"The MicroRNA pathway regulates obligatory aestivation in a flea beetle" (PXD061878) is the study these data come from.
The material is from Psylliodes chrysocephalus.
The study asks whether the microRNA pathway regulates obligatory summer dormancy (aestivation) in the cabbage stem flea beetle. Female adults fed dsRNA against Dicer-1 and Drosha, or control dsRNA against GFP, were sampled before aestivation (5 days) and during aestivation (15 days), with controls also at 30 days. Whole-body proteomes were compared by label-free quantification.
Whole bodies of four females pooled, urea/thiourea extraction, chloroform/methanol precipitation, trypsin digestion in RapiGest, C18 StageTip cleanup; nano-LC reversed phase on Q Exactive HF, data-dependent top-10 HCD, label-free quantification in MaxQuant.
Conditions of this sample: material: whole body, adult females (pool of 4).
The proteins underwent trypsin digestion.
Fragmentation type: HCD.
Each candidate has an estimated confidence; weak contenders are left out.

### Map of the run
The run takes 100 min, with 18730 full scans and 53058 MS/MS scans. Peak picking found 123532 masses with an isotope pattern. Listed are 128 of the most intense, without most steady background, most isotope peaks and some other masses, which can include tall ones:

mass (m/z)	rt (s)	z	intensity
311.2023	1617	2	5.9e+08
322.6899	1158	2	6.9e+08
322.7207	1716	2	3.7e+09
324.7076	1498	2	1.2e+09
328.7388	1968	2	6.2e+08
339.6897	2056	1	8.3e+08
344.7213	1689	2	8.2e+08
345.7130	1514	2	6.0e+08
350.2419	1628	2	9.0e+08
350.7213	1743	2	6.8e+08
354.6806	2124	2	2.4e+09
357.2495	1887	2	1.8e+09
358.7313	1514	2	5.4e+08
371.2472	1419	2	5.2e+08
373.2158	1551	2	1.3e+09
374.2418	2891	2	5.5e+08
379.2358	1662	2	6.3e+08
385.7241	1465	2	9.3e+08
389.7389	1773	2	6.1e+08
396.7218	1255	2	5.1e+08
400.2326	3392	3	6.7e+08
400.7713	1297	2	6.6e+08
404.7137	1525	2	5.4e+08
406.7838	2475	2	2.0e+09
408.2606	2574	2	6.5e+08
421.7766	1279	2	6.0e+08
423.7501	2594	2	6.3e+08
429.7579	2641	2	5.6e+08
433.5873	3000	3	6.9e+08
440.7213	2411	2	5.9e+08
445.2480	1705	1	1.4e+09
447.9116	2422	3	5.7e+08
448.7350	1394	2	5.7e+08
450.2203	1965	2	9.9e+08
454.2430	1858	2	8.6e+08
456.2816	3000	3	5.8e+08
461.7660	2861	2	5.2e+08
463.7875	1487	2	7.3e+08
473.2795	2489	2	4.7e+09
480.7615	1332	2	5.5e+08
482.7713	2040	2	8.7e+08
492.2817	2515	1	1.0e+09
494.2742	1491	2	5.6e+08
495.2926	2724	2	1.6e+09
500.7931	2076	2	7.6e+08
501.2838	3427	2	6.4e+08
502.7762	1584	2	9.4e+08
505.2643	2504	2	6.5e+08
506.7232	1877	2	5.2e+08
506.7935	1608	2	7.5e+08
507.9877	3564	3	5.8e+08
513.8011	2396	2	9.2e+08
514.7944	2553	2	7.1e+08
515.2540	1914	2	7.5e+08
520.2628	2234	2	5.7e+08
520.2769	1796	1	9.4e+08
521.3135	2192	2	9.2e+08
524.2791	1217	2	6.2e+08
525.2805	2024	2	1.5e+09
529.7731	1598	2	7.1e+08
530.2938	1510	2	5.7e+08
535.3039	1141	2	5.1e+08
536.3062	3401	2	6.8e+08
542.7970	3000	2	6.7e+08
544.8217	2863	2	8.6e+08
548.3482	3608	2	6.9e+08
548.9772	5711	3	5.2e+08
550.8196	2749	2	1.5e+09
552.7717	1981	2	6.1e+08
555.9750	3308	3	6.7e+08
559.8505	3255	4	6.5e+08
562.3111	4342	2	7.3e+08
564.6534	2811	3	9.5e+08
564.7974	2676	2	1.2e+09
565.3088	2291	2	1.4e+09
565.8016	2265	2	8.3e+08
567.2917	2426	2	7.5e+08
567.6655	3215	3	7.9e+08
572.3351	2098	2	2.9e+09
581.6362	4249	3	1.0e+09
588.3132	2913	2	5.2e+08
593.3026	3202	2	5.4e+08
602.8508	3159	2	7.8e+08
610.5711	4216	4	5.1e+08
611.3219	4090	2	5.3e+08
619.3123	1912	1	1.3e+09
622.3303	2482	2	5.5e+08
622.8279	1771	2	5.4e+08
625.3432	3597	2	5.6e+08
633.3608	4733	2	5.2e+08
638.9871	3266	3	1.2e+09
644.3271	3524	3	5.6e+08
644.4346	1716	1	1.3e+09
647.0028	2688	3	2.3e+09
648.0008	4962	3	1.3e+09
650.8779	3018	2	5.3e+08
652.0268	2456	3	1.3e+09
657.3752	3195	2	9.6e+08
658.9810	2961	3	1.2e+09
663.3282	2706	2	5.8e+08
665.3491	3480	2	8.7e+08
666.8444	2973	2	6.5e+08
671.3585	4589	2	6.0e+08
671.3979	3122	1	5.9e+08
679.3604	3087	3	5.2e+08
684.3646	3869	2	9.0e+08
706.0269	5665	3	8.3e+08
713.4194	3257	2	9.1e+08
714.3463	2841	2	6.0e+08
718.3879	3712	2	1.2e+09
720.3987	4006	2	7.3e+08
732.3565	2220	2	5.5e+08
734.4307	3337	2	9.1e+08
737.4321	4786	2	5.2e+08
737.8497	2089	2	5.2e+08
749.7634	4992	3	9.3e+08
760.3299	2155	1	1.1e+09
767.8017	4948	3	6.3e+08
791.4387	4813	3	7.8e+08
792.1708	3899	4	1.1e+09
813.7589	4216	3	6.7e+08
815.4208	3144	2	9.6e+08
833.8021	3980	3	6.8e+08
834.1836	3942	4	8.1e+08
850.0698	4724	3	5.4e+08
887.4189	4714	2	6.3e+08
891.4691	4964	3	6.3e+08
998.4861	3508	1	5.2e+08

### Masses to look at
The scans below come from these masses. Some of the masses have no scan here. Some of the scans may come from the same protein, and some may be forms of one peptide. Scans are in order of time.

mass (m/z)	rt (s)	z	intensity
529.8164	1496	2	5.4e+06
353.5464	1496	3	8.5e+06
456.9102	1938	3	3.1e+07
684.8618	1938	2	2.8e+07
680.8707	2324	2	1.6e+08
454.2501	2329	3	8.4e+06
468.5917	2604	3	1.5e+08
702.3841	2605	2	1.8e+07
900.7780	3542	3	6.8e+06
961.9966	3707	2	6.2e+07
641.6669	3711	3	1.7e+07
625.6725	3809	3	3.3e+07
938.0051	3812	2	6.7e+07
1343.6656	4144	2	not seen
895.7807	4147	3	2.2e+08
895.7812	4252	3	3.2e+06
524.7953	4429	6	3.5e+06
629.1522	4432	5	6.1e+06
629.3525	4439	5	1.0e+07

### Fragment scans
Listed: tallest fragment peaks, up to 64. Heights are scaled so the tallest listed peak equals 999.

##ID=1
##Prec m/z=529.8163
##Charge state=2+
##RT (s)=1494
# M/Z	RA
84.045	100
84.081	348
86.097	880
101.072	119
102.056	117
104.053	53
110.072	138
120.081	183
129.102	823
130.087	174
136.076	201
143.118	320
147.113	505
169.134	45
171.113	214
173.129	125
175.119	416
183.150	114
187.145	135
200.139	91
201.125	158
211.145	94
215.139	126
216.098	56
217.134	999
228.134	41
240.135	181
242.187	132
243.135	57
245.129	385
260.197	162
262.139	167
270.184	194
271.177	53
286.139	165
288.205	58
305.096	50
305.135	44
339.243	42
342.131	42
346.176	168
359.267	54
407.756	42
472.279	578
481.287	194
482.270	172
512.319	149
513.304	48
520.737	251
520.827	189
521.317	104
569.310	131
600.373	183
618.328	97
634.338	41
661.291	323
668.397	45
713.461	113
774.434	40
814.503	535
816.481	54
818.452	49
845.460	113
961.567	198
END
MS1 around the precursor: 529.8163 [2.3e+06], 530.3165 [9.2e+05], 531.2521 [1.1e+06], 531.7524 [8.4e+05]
First choice: PFTIKPIDK
Posterior probability: 0.99
From: transketolase (PSYICH_LOCUS14143, A0A9P0DD90)
Matched peaks:
- a2, 217.134
- imm L/I, 86.097
- y1-H2O, 129.102
- y4, 472.279
- y7, 814.503
- y1, 147.113
- b2, 245.129
- imm K-NH3, 84.081
- y8, 961.567
- y8^2, 481.287
- imm F, 120.081
- y5, 600.373
- y1-NH3, 130.087
- b3, 346.176
- y2, 262.139
- TI-CO internal, 187.145
- IK internal, 242.187
- TI internal, 215.139
- PI-CO internal, 183.150
- y6, 713.461
- PI internal, 211.145
- y7^2, 407.756

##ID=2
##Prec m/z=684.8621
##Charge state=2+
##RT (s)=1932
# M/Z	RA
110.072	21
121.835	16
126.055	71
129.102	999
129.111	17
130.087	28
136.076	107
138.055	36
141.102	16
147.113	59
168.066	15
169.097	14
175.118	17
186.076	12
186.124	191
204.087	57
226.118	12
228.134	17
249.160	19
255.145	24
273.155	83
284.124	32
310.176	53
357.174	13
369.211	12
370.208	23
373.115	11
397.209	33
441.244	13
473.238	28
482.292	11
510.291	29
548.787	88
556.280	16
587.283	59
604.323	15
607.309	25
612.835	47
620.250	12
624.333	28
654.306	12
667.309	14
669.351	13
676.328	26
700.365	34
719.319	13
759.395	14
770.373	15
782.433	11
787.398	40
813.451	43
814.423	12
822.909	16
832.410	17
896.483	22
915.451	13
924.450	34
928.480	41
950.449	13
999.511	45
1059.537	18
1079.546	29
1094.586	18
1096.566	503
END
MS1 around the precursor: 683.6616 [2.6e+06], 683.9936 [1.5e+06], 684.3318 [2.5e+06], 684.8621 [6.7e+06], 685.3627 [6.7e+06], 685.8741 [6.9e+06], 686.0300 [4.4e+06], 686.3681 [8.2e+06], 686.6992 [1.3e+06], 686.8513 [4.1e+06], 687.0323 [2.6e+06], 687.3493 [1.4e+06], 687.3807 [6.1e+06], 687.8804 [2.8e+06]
First choice: SGKPADLLNYYK
Posterior probability: 0.99
From: transketolase (PSYICH_LOCUS14143, A0A9P0DD90)
Matched peaks:
- y1-H2O, 129.102
- y9, 1096.566
- GK internal, 186.124
- imm Y, 136.076
- y9^2, 548.787
- b3, 273.155
- y1, 147.113
- y4, 587.283
- y2, 310.176
- y10^2, 612.835
- y8, 999.511
- y6, 813.451
- y7, 928.480
- y5, 700.365
- PADL internal, 397.209
- PAD internal, 284.124
- y9-NH3, 1079.546
- PADLL internal, 510.291
- y1-NH3, 130.087
- y3, 473.238
- PADLLN internal, 624.333
- b3-H2O, 255.145
- b4, 370.208
- b9, 896.483
- b10, 1059.537
- LN internal, 228.134
- PA-CO internal, 141.102
- y10-NH3^2, 604.323
- PA internal, 169.097
- b5, 441.244
- b7, 669.351
- b8, 782.433

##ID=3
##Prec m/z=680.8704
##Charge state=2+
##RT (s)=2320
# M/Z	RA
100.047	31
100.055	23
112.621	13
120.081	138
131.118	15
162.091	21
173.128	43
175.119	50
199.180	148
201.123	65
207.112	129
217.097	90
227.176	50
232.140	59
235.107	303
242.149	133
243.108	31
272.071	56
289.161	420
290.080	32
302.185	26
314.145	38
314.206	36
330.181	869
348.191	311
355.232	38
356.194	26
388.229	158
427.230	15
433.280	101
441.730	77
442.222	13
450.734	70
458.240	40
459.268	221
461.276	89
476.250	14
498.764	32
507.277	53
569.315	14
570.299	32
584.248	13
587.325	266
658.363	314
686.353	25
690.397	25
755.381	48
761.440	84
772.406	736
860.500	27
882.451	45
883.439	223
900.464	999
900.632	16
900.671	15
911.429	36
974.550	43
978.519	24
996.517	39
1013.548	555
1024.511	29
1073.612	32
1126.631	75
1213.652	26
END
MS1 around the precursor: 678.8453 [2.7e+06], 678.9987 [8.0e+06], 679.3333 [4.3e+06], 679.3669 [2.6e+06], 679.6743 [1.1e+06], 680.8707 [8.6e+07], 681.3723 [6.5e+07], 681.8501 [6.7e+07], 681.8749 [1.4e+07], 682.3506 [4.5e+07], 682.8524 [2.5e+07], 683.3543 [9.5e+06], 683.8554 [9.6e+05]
First choice: FSIIQNAQAVGGR
Posterior probability: 0.99
From: transketolase (PSYICH_LOCUS14143, A0A9P0DD90)
Matched peaks:
- y9, 900.464
- b3-H2O, 330.181
- y8, 772.406
- y10, 1013.548
- y3, 289.161
- y7, 658.363
- b3, 348.191
- b2, 235.107
- y6, 587.325
- y9-NH3, 883.439
- y5, 459.268
- y4, 388.229
- II-CO internal, 199.180
- imm F, 120.081
- IQ internal, 242.149
- a2, 207.112
- a4, 433.280
- b2-H2O, 217.097
- b4, 461.276
- y11, 1126.631
- y9^2, 450.734
- SI internal, 201.123
- y2, 232.140
- y10^2, 507.277
- II internal, 227.176
- y1, 175.119
- y8-NH3, 755.381
- SI-CO internal, 173.128
- y10-NH3, 996.517
- QNA internal, 314.145
- IIQ internal, 355.232
- SII internal, 314.206
- y6-NH3, 570.299
- y10-NH3^2, 498.764
- QN internal, 243.108
- IQN internal, 356.194
- b6-NH3, 686.353
- IQNA internal, 427.230
- y9-NH3^2, 442.222

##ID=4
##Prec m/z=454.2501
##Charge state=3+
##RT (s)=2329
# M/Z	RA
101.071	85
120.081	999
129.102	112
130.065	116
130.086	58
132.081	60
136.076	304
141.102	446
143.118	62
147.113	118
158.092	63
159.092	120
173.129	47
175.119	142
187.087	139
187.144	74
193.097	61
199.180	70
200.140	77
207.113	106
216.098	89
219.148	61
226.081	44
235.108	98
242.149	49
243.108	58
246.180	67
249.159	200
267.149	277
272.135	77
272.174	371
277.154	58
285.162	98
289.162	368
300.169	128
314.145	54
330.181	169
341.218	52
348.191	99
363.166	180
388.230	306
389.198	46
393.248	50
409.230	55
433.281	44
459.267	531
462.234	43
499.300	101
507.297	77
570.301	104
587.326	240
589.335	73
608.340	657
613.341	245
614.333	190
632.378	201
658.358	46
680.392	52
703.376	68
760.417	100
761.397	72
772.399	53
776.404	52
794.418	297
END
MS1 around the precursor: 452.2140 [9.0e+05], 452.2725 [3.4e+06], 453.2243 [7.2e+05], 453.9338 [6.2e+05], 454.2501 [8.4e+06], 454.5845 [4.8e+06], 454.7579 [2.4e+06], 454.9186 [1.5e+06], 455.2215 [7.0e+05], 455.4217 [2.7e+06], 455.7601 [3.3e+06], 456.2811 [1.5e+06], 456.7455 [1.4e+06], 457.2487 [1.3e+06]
Same neutral mass as scan 3, at another charge and at about the same time. The peaks in common include scan 3's b3, y1, y3, y4, y5, y6, y7 and y8.
First choice: FSIIQNAQAVGGR
Posterior probability: 0.99
From: transketolase (PSYICH_LOCUS14143, A0A9P0DD90)
Matched peaks:
- imm F, 120.081
- y5, 459.267
- y3, 289.162
- y4, 388.230
- y6, 587.326
- b3-H2O, 330.181
- y1, 175.119
- a2, 207.113
- y6-NH3, 570.301
- b3, 348.191
- b2, 235.108
- imm Q, 101.071
- y3-NH3, 272.135
- b5, 589.335
- b6, 703.376
- y1-NH3, 158.092
- QNA internal, 314.145
- y8, 772.399
- y7, 658.358

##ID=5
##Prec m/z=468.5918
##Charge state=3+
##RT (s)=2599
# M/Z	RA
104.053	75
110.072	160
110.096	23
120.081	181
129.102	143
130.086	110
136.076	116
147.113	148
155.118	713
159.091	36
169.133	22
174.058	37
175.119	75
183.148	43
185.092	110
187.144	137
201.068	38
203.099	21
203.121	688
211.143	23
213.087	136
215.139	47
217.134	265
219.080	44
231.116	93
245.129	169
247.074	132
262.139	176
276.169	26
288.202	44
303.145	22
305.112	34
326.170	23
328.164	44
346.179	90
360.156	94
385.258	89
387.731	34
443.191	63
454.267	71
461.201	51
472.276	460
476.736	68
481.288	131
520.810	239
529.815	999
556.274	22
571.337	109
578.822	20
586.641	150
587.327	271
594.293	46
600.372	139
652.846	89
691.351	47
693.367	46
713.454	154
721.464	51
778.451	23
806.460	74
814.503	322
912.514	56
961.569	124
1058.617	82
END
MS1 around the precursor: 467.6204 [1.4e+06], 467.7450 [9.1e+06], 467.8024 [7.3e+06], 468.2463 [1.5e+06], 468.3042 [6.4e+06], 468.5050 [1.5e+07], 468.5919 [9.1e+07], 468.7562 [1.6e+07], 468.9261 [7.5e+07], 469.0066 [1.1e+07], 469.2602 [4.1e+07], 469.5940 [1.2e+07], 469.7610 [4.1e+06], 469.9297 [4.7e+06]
Against scan 1, the neutral mass is about 345.14 Da heavier. Shared peaks include scan 1's y1, y2, y4, y5, y6, y7, y8 and y8^2.
First choice: VMDPFTIKPIDK
Posterior probability: 0.99
From: transketolase (PSYICH_LOCUS14143, A0A9P0DD90)
Matched peaks:
- y9^2, 529.815
- a2, 203.121
- y4, 472.276
- y7, 814.503
- y10^2, 587.327
- PF-CO internal, 217.134
- y9-H2O^2, 520.810
- imm F, 120.081
- y2, 262.139
- PF internal, 245.129
- y6, 713.454
- y1, 147.113
- y1-H2O, 129.102
- y5, 600.372
- TI-CO internal, 187.144
- DP internal, 213.087
- MD internal, 247.074
- y8^2, 481.288
- y8, 961.569
- y1-NH3, 130.086
- DP-CO internal, 185.092
- DPF internal, 360.156
- b2, 231.116
- y11^2, 652.846
- y9, 1058.617
- imm M, 104.053
- y4-H2O, 454.267
- b4, 443.191
- DPFT internal, 461.201
- TI internal, 215.139
- MD-CO internal, 219.080
- PI-CO internal, 183.148
- PID internal, 326.170
- PI internal, 211.143
- y10-NH3^2, 578.822

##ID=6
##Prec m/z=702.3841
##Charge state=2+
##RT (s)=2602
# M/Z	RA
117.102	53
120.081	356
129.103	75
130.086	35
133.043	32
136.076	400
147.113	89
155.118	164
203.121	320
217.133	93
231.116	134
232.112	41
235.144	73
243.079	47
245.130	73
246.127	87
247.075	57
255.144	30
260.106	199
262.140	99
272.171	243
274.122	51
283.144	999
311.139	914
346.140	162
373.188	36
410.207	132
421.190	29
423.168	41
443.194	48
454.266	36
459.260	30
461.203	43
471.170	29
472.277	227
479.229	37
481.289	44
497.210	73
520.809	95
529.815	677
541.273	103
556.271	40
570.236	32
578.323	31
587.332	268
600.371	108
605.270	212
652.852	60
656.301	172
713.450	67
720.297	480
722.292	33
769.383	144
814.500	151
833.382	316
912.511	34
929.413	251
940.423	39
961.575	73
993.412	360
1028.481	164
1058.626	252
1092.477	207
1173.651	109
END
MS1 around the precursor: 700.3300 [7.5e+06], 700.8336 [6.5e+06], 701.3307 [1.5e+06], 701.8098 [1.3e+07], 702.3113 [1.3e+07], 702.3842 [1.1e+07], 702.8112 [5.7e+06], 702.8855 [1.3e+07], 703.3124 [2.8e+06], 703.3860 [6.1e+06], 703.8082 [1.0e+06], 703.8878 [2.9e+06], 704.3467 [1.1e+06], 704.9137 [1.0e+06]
The same neutral mass as scan 5, in a different charge state and at about the same time. Recurring here: scan 5's y6, y7, y8, y8^2, y9, y9^2, y10^2 and y11^2.
First choice: VMDPFTIKPIDK
Posterior probability: 0.99
From: transketolase (PSYICH_LOCUS14143, A0A9P0DD90)
Matched peaks:
- y9^2, 529.815
- imm F, 120.081
- a2, 203.121
- y10^2, 587.332
- y9, 1058.626
- y4, 472.277
- b3, 346.140
- y7, 814.500
- b2, 231.116
- y10, 1173.651
- y5, 600.371
- y2, 262.140
- y9-H2O^2, 520.809
- y1, 147.113
- y1-H2O, 129.103
- y8, 961.575
- y6, 713.450
- y11^2, 652.852
- b4, 443.194
- y8^2, 481.289
- DPFT internal, 461.203
- y4-H2O, 454.266
- y1-NH3, 130.086
- y10-H2O^2, 578.323
- PFTI internal, 459.260

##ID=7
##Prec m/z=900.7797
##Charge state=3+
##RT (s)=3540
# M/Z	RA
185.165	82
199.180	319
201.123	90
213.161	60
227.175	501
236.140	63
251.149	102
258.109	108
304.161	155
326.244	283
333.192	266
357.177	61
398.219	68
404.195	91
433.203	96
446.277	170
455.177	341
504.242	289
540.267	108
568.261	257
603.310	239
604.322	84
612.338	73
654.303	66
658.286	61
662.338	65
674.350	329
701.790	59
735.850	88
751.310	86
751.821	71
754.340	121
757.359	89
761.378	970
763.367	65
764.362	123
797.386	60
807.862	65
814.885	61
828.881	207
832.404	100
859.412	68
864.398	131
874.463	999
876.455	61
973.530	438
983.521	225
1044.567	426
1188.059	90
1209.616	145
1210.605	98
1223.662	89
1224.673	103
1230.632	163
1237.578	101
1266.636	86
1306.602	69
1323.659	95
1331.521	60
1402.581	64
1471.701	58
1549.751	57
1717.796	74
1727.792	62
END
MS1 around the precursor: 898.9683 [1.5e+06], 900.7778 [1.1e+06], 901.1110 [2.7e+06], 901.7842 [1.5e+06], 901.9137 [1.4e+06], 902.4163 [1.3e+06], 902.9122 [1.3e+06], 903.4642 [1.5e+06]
First choice: ILVIEDHYPEGGM[Oxidation]GEAVLSAVAEER
Posterior probability: 0.99
From: transketolase (PSYICH_LOCUS14143, A0A9P0DD90)
Matched peaks:
- y8, 874.463
- y7, 761.378
- b2, 227.175
- y9, 973.530
- y10, 1044.567
- y6, 674.350
- a2, 199.180
- y4, 504.242
- b3, 326.244
- y5, 603.310
- b8, 983.521
- b15^2, 828.881
- y12, 1230.632
- y2, 304.161
- b10, 1209.616
- b16^2, 864.398
- b14^2, 764.362
- GEA internal, 258.109
- y23^2, 1237.578
- y3, 433.203
- b12, 1323.659
- LS internal, 201.123
- b13^2, 735.850
- b11, 1266.636
- LV-CO internal, 185.165
- y17, 1717.796
- y17^2, 859.412
- b12^2, 662.338
- b16, 1727.792
- GEAV internal, 357.177
- LV internal, 213.161

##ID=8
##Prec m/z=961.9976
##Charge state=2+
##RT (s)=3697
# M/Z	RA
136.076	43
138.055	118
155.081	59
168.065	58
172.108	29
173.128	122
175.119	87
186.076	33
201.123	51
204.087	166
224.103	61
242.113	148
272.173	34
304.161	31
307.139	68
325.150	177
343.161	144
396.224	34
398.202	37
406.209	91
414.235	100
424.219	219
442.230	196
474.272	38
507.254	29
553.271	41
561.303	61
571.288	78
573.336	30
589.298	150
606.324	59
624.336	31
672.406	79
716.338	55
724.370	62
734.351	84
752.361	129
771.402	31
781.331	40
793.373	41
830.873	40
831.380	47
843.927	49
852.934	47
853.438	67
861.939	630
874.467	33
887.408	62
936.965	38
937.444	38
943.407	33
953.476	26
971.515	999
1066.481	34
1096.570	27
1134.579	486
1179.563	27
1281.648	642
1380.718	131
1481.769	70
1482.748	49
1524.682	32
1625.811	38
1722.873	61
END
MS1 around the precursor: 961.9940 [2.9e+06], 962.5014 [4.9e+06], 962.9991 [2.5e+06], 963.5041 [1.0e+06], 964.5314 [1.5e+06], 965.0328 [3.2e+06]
First choice: SIPGSTVFYPSDVVAVER
Posterior probability: 0.99
From: transketolase (PSYICH_LOCUS14143, A0A9P0DD90)
Matched peaks:
- y9, 971.515
- y11, 1281.648
- y16^2, 861.939
- y10, 1134.579
- b5-H2O, 424.219
- b5, 442.230
- PGSTVF internal, 589.298
- PGS internal, 242.113
- PGST internal, 343.161
- y12, 1380.718
- a2, 173.128
- a5, 414.235
- y1, 175.119
- y6, 672.406
- y13, 1481.769
- y16-H2O^2 M+1, 853.438
- y16, 1722.873
- PGS-H2O internal, 224.103
- PG internal, 155.081
- b2, 201.123
- y16-H2O^2, 852.934
- imm Y, 136.076
- y4, 474.272
- y15, 1625.811
- y8, 874.467
- y2, 304.161
- b7-H2O, 624.336
- b8-H2O, 771.402
- y5, 573.336
- p-NH3^2, 953.476

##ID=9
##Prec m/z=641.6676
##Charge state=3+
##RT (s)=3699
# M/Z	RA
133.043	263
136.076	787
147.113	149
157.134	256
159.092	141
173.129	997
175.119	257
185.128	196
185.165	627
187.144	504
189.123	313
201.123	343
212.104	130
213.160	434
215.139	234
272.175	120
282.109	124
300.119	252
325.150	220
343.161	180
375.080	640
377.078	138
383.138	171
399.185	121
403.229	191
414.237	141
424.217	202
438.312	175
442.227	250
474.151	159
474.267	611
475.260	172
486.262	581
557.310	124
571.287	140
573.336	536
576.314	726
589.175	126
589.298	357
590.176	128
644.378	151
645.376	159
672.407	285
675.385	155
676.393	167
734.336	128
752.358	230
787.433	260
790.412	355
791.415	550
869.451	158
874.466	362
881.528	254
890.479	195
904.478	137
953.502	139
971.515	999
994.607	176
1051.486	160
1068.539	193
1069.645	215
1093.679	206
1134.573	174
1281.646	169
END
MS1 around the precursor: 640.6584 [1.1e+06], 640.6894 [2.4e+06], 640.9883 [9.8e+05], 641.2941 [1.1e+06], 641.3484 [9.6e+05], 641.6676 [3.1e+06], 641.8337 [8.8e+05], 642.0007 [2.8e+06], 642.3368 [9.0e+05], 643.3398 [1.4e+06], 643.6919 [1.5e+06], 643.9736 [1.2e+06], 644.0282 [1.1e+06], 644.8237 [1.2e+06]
Same neutral mass as scan 8, at another charge and at about the same time. Shared peaks include that scan's y1, y4, y5, y6, y8, y9, y10 and y11.
First choice: SIPGSTVFYPSDVVAVER
Posterior probability: 0.99
From: transketolase (PSYICH_LOCUS14143, A0A9P0DD90)
Matched peaks:
- y9, 971.515
- a2, 173.129
- imm Y, 136.076
- y4, 474.267
- y9^2, 486.262
- y5, 573.336
- y8, 874.466
- PGSTVF internal, 589.298
- b2, 201.123
- y6, 672.407
- y7, 787.433
- y1, 175.119
- PSD internal, 300.119
- b5, 442.227
- b5-H2O, 424.217
- y3, 403.229
- PGST internal, 343.161
- y10, 1134.573
- y11, 1281.646
- a5, 414.237
- y9-H2O, 953.502
- PSD-H2O internal, 282.109
- PSDV internal, 399.185

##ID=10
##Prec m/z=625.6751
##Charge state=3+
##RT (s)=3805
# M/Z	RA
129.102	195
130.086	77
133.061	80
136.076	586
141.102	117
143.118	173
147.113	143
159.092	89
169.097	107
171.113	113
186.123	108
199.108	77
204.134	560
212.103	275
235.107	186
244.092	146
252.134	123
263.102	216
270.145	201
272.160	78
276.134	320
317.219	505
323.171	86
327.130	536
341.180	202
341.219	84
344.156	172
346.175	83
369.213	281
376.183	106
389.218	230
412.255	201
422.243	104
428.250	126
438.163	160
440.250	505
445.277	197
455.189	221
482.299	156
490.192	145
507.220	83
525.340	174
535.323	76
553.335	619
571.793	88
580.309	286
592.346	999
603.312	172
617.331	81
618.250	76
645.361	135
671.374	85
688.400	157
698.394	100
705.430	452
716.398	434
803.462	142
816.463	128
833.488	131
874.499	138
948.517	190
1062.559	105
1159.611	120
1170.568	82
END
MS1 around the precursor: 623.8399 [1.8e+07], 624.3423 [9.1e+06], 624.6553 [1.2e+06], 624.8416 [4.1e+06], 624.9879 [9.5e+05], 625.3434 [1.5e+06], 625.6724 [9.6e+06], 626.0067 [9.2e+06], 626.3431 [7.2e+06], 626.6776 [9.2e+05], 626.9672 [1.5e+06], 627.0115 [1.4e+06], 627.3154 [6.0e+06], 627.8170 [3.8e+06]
First choice: APTAVIYPNDQIFQIGK
Posterior probability: 0.99
From: transketolase (PSYICH_LOCUS14143, A0A9P0DD90)
Matched peaks:
- y5, 592.346
- b6, 553.335
- imm Y, 136.076
- y2, 204.134
- PND internal, 327.130
- y3, 317.219
- b5, 440.250
- y6, 705.430
- b7, 716.398
- FQ internal, 276.134
- y10^2, 580.309
- PTAV internal, 369.213
- PN internal, 212.103
- QIF internal, 389.218
- PNDQ internal, 455.189
- b4, 341.180
- a5, 412.255
- b3, 270.145
- y4, 445.277
- y1-H2O, 129.102
- y8, 948.517
- a6, 525.340
- AV-CO internal, 143.118
- y6-NH3, 688.400
- PTAVI internal, 482.299
- DQ internal, 244.092
- YPND internal, 490.192
- y1, 147.113
- PTAVIY internal, 645.361
- y7, 833.488
- y7-NH3, 816.463
- y4-NH3, 428.250
- b3-H2O, 252.134
- y10, 1159.611
- a2, 141.102
- AV internal, 171.113
- y2-H2O, 186.123
- b2, 169.097
- y9, 1062.559
- b5-H2O, 422.243
- b7-H2O, 698.394
- y10-NH3^2, 571.793
- b4-H2O, 323.171
- TAV internal, 272.160
- y1-NH3, 130.086
- PT internal, 199.108
- b6-H2O, 535.323

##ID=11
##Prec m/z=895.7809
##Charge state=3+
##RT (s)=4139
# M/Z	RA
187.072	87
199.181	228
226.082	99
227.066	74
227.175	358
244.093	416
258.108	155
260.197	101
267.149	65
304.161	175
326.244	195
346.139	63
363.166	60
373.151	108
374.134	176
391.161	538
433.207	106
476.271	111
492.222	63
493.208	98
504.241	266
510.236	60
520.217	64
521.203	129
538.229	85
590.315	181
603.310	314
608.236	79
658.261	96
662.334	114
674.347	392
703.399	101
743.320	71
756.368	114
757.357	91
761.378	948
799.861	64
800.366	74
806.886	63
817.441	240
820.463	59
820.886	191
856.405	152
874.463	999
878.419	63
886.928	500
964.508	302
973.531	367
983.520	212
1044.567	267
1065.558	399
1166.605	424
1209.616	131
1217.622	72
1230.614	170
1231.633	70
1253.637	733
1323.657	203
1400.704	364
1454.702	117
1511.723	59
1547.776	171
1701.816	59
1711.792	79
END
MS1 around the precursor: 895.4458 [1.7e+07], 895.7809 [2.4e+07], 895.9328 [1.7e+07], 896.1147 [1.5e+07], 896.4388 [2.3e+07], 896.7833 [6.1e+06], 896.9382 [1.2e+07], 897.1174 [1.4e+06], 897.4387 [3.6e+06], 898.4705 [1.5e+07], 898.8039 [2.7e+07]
First choice: ILVIEDHYPEGGMGEAVLSAVAEER at M+1
Posterior probability: 0.99
From: transketolase (PSYICH_LOCUS14143, A0A9P0DD90)
Matched peaks:
- y8, 874.463
- y7, 761.378
- EGG internal, 244.093
- y6, 674.347
- y9, 973.531
- b2, 227.175
- y5, 603.310
- y10, 1044.567
- y4, 504.241
- a2, 199.181
- b8, 983.520
- b12, 1323.657
- b3, 326.244
- b15^2, 820.886
- y2, 304.161
- GEA internal, 258.108
- b16^2, 856.405
- b10, 1209.616
- b13, 1454.702
- b12^2, 662.334
- b14^2, 756.368
- y3, 433.207
- EGG-H2O internal, 226.082
- EG internal, 187.072
- b16, 1711.792
- y17, 1701.816
- b7, 820.463
- b14, 1511.723

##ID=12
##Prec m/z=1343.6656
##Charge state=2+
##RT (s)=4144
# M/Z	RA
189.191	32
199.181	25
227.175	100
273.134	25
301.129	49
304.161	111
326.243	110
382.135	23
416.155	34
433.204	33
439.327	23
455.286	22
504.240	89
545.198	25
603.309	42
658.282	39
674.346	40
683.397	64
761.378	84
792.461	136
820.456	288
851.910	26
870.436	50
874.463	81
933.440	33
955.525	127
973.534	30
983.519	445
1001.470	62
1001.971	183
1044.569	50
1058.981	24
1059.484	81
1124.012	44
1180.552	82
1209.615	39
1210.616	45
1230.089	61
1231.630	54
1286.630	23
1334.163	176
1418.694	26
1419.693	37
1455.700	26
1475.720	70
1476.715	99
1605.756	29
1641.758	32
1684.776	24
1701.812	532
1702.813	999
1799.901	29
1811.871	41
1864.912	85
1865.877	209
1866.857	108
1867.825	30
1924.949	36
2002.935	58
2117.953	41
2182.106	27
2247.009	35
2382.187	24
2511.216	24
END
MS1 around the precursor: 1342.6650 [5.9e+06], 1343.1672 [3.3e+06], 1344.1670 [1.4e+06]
First choice: ILVIEDHYPEGGMGEAVLSAVAEER at M+2
Posterior probability: 0.99
From: transketolase (PSYICH_LOCUS14143, A0A9P0DD90)
Matched peaks:
- y17 M+1, 1702.813
- y17, 1701.812
- b8, 983.519
- b7, 820.456
- y19^2 M+1, 1001.971
- p-NH3^2, 1334.163
- a7, 792.461
- y9-H2O, 955.525
- y2, 304.161
- b3, 326.243
- b2, 227.175
- y15 M+1, 1476.715
- y4, 504.240
- y7, 761.378
- y20^2 M+1, 1059.484
- y8, 874.463
- y15, 1475.720
- b6, 683.397
- y19^2, 1001.470
- y10, 1044.569
- HY internal, 301.129
- b10 M+1, 1210.616
- y5, 603.309
- y6, 674.346
- b10, 1209.615
- y14 M+1, 1419.693
- DHY internal, 416.155
- y3, 433.204
- y9, 973.534
- y14, 1418.694
- a2, 199.181
- EDHY internal, 545.198
- HY-CO internal, 273.134
- y17-NH3, 1684.776
- y20^2, 1058.981
- b4, 439.327
- EDH internal, 382.135
- LVIE internal, 455.286

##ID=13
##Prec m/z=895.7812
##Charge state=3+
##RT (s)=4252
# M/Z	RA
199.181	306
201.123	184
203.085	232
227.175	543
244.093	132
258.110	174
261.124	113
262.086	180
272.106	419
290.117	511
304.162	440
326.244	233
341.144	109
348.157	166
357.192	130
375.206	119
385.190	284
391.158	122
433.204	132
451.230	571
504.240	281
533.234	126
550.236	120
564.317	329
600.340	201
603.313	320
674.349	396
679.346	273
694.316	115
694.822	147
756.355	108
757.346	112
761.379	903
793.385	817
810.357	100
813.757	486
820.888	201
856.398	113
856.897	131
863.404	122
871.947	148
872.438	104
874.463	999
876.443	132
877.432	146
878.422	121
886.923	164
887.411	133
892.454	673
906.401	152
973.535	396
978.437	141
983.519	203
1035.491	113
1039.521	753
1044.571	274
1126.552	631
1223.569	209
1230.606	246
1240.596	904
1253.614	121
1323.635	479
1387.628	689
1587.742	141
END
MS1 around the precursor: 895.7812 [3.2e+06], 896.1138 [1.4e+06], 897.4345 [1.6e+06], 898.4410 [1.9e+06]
First choice: ILVIEDHYPEGGMGEAVLSAVAEER at M+1
Posterior probability: 0.99
From: transketolase (PSYICH_LOCUS14143, A0A9P0DD90)
Matched peaks:
- y8, 874.463
- y7, 761.379
- b22^2, 1126.552
- b2, 227.175
- y2, 304.162
- y9, 973.535
- y6, 674.349
- y5, 603.313
- a2, 199.181
- y4, 504.240
- y10, 1044.571
- b3, 326.244
- b8, 983.519
- b15^2, 820.888
- GEA internal, 258.110
- y16-NH3, 1587.742
- y3, 433.204
- EGG internal, 244.093
- b16^2 M+1, 856.897
- b16^2, 856.398
- PEGG internal, 341.144
- b14^2, 756.355

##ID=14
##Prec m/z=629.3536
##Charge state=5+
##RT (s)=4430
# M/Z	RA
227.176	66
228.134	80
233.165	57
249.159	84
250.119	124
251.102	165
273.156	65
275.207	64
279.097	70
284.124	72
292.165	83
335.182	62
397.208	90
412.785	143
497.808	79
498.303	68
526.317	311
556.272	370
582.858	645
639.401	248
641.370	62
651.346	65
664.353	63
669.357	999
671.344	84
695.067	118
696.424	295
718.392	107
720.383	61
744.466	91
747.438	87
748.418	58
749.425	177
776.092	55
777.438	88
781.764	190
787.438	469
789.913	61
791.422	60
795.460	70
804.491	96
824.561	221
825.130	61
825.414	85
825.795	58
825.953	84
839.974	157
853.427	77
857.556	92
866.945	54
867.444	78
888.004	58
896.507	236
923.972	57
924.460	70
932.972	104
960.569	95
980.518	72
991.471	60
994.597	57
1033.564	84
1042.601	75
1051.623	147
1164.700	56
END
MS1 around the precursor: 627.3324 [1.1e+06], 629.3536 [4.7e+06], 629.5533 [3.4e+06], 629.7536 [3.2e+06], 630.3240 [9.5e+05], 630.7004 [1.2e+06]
First choice: SGKPADLLNYYKIDATNIIGHIQEVLKK at M+1
Posterior probability: 0.99
From: transketolase (PSYICH_LOCUS14143, A0A9P0DD90)
Matched peaks:
- b7, 669.357
- y10^2, 582.858
- y20^3, 787.438
- b6, 556.272
- y9^2, 526.317
- y12^2, 696.424
- y11^2, 639.401
- y16^2, 896.507
- y19^3, 749.425
- y15^2, 839.974
- y9, 1051.623
- y18^3, 695.067
- b17^2, 932.972
- y17^2, 960.569
- y7, 857.556
- y6, 744.466
- PADL internal, 397.208
- YK internal, 292.165
- LN internal, 228.134
- y8^2, 497.808
- b16-NH3^2, 867.444
- PAD internal, 284.124
- b18-H2O^2, 980.518
- b17-NH3^2, 924.460
- y13^3, 498.303
- LL internal, 227.176
- b7-H2O, 651.346
- b3, 273.156
- y2, 275.207
- b7^2, 335.182
- b14^2, 789.913
- y21^3, 825.130
- y16-NH3^2, 888.004
- y8, 994.597
- b17-H2O^2, 923.972
- y10, 1164.700
- b16-H2O^2, 866.945

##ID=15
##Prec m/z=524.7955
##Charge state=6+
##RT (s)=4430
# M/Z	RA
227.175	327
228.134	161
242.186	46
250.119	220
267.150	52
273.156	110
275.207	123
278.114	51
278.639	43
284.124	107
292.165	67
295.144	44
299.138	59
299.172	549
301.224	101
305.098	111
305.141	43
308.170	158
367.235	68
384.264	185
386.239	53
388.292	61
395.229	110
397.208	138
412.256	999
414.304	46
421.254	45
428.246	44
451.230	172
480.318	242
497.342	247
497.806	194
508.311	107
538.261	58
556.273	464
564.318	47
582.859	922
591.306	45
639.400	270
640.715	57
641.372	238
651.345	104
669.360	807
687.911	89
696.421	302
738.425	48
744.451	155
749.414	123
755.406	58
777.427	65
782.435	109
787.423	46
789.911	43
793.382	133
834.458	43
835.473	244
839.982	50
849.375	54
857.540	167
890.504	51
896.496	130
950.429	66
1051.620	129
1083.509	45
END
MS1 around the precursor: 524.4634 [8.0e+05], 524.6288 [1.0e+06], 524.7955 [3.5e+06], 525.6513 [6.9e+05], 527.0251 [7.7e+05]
First choice: SGKPADLLNYYKIDATNIIGHIQEVLKK at M+2
Posterior probability: 0.99
From: transketolase (PSYICH_LOCUS14143, A0A9P0DD90)
Matched peaks:
- y10^2, 582.859
- b7, 669.360
- b6, 556.273
- LL internal, 227.175
- y12^2, 696.421
- y11^2, 639.400
- NY-CO internal, 250.119
- y8^2, 497.806
- y7, 857.540
- LN internal, 228.134
- IGH internal, 308.170
- y6, 744.451
- PADL internal, 397.208
- y9, 1051.620
- y2, 275.207
- y19^3, 749.414
- b3, 273.156
- b8, 782.435
- PAD internal, 284.124
- b7-H2O, 651.345
- y12-NH3^2, 687.911
- YK internal, 292.165
- y3, 388.292
- b6-H2O, 538.261
- y17^3, 640.715
- NY internal, 278.114
- y15^2, 839.982
- y13-NH3^2, 738.425
- KI internal, 242.186
- IIGH internal, 421.254
- b14^2, 789.911
- b6^2, 278.639

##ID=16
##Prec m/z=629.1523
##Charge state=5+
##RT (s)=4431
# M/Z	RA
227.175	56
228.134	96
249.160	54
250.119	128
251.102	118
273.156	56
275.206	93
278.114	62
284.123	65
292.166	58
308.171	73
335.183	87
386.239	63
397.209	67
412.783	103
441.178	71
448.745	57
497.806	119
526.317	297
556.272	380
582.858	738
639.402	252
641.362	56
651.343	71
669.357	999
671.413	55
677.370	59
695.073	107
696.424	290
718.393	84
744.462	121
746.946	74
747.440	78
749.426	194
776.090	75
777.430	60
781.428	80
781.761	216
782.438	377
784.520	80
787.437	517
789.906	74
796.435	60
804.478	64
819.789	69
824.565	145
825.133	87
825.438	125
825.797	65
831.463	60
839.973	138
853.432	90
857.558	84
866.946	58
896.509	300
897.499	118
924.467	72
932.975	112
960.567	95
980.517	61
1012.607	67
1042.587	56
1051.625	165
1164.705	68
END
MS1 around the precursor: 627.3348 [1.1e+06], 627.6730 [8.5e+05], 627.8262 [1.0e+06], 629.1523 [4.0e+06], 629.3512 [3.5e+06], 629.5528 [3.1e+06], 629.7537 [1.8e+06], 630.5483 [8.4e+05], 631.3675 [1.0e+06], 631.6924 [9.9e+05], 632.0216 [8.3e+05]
Compared with scan 2, this peptide measures about 1773.02 Da heavier. The peaks in common include that scan's b3, b7 and b8.
First choice: SGKPADLLNYYKIDATNIIGHIQEVLKK
Posterior probability: 0.99
From: transketolase (PSYICH_LOCUS14143, A0A9P0DD90)
Matched peaks:
- b7, 669.357
- y10^2, 582.858
- y20^3, 787.437
- b6, 556.272
- b8, 782.438
- y16^2, 896.509
- y9^2, 526.317
- y12^2, 696.424
- y11^2, 639.402
- y19^3, 749.426
- y9, 1051.625
- y15^2, 839.973
- NY-CO internal, 250.119
- b15^2, 825.438
- y6, 744.462
- y8^2, 497.806
- b17^2, 932.975
- y18^3, 695.073
- LN internal, 228.134
- y17^2, 960.567
- y2, 275.206
- y21^3, 825.133
- b7^2, 335.183
- y13^2, 746.946
- b14^2, 789.906
- IGH internal, 308.171
- b17-NH3^2, 924.467
- NYY internal, 441.178
- b7-H2O, 651.343
- y10, 1164.705
- PADL internal, 397.209
- PAD internal, 284.123
- NY internal, 278.114
- b18-H2O^2, 980.517
- y15-NH3^2, 831.463
- b16-H2O^2, 866.946
- YK internal, 292.166
- b9^2, 448.745
- a7, 641.362
- LL internal, 227.175
- b3, 273.156

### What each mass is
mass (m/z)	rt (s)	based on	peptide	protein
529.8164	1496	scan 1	PFTIKPIDK	transketolase (A0A9P0DD90)
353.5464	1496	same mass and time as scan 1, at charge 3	PFTIKPIDK	transketolase (A0A9P0DD90)
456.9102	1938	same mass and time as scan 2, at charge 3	SGKPADLLNYYK	transketolase (A0A9P0DD90)
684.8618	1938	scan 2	SGKPADLLNYYK	transketolase (A0A9P0DD90)
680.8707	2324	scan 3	FSIIQNAQAVGGR	transketolase (A0A9P0DD90)
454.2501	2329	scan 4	FSIIQNAQAVGGR	transketolase (A0A9P0DD90)
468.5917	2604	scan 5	VMDPFTIKPIDK	transketolase (A0A9P0DD90)
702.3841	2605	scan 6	VMDPFTIKPIDK	transketolase (A0A9P0DD90)
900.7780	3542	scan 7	ILVIEDHYPEGGM[Oxidation]GEAVLSAVAEER	transketolase (A0A9P0DD90)
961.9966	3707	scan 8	SIPGSTVFYPSDVVAVER	transketolase (A0A9P0DD90)
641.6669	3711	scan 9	SIPGSTVFYPSDVVAVER	transketolase (A0A9P0DD90)
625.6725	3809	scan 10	APTAVIYPNDQIFQIGK	transketolase (A0A9P0DD90)
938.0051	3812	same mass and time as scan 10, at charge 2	APTAVIYPNDQIFQIGK	transketolase (A0A9P0DD90)
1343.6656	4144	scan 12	ILVIEDHYPEGGMGEAVLSAVAEER at M+2	transketolase (A0A9P0DD90)
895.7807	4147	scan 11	ILVIEDHYPEGGMGEAVLSAVAEER at M+1	transketolase (A0A9P0DD90)
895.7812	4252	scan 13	ILVIEDHYPEGGMGEAVLSAVAEER at M+1	transketolase (A0A9P0DD90)
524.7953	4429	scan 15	SGKPADLLNYYKIDATNIIGHIQEVLKK at M+2	transketolase (A0A9P0DD90)
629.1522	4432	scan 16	SGKPADLLNYYKIDATNIIGHIQEVLKK	transketolase (A0A9P0DD90)
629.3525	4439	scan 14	SGKPADLLNYYKIDATNIIGHIQEVLKK at M+1	transketolase (A0A9P0DD90)

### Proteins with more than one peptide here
- Scans 1, 2, 3, 4, 5, 6, 7, 8, 9, 10, 11, 12, 13, 14, 15 and 16: 8 peptides of transketolase (PSYICH_LOCUS14143, A0A9P0DD90). These scans cover residues 438-455, 474-490, 530-579 and 594-621 of its 621 residues.